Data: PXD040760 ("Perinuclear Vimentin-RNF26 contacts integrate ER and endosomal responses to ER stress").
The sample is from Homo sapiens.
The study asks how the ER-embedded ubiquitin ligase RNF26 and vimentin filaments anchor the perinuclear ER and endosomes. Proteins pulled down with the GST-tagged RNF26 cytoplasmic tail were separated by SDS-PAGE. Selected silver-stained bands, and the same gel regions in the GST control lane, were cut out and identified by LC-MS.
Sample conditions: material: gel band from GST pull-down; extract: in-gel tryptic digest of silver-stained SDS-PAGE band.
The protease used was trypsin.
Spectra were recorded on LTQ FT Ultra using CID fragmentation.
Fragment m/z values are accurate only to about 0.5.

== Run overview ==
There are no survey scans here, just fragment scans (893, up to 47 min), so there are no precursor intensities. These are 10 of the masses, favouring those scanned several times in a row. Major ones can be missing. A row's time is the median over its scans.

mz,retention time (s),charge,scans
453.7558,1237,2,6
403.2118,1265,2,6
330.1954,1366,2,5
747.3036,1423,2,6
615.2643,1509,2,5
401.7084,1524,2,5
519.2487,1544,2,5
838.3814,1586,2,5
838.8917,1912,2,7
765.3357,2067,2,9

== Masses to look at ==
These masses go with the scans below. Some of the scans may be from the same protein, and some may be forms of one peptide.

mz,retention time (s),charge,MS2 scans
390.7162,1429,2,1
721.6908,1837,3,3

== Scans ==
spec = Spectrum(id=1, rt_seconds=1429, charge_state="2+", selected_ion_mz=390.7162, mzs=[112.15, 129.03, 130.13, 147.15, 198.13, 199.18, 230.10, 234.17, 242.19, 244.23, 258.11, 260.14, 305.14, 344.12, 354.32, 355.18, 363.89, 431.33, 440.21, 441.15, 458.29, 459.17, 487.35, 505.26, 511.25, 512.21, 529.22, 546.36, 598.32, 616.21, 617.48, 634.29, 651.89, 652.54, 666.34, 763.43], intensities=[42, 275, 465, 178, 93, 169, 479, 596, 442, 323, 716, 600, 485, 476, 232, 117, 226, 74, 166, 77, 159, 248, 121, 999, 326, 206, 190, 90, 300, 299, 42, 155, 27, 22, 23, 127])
Explained peaks:
ion	m/z
y1 +K	147.15
y2 +S	234.17
y3 +A	305.14
y5 +IS	505.26
y6 +F	652.54
b6	634.29
y1-18	129.03
y5-18	487.35
b2-18	258.11
b4-18	458.29
b4-17	459.17
b5-18	529.22
b6-18	616.21
Candidate sequences:
1) QFISASK | very high, 99%

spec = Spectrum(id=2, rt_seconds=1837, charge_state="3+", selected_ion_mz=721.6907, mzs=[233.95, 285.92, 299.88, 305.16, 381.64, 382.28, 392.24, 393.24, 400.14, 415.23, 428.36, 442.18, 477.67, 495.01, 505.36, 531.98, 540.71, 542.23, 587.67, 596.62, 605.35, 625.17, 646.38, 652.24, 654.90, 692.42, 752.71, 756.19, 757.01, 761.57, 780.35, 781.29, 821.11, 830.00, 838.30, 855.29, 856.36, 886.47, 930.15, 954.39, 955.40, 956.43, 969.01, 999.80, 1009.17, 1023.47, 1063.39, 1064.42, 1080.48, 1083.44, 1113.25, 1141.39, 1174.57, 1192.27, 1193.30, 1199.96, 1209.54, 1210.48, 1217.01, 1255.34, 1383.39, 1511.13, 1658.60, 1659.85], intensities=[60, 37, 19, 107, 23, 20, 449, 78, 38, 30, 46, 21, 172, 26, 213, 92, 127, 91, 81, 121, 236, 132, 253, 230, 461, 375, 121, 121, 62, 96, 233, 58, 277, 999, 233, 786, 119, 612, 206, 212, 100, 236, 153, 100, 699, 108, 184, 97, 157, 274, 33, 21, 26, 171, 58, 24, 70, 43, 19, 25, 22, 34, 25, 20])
Relative to scan 1, this peptide measures about 1382.63 Da heavier. Shared peaks include scan 1's y2, y3, y5 and y6.
Explained peaks:
ion	m/z
y2 +SK	233.95
y3 +A	305.16
y4 +S	392.24
y5 +I	505.36
y6 +F	652.24
y7 +Q	780.35
y9 +NE	1023.47
y10 +G	1080.48
y10^2	540.71
y11 +E	1209.54
y11^2	605.35
y12^2 +V	654.90
y14^2 +NV	761.57
b4	415.23
b8	855.29
b9 +V	954.39
b9^2	477.67
b10 +E	1083.44
b10^2	542.23
b13^2 +GNE	692.42
b15 +QF	1658.60
b15^2	830.00
b16^2 +I	886.47
b17^2 +S	930.15
b19^2 +AS	1009.17
y10-17	1063.39
b6-17	625.17
b8-17	838.30
b18-18^2	956.43
b7 or b14^2	756.19
y4 isotope	393.24
y7 isotope	781.29
b8 isotope	856.36
b9 isotope	955.40
y10-17 isotope	1064.42
y11 isotope	1210.48
Candidate sequences:
1) LGEDNINVVEGNEQFISASK | very high, 99%

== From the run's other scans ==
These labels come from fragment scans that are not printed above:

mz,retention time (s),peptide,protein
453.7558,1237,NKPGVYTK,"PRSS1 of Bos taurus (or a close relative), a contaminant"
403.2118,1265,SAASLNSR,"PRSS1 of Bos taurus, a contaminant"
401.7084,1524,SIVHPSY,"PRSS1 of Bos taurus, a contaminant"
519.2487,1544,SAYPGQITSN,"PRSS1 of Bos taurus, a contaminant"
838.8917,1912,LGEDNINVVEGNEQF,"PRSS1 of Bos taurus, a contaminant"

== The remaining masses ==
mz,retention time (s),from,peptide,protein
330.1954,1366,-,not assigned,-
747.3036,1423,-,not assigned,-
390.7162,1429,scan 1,QFISASK,"PRSS1 of Bos taurus, a contaminant"
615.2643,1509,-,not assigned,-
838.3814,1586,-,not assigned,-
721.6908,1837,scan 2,LGEDNINVVEGNEQFISASK,"PRSS1 of Bos taurus, a contaminant"
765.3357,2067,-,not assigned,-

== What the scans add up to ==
- Scans 1 and 2: 2 peptides of Serine protease 1 (PRSS1, P00760, Bos taurus), a common contaminant. These scans cover residues 73-92 of its 246 residues.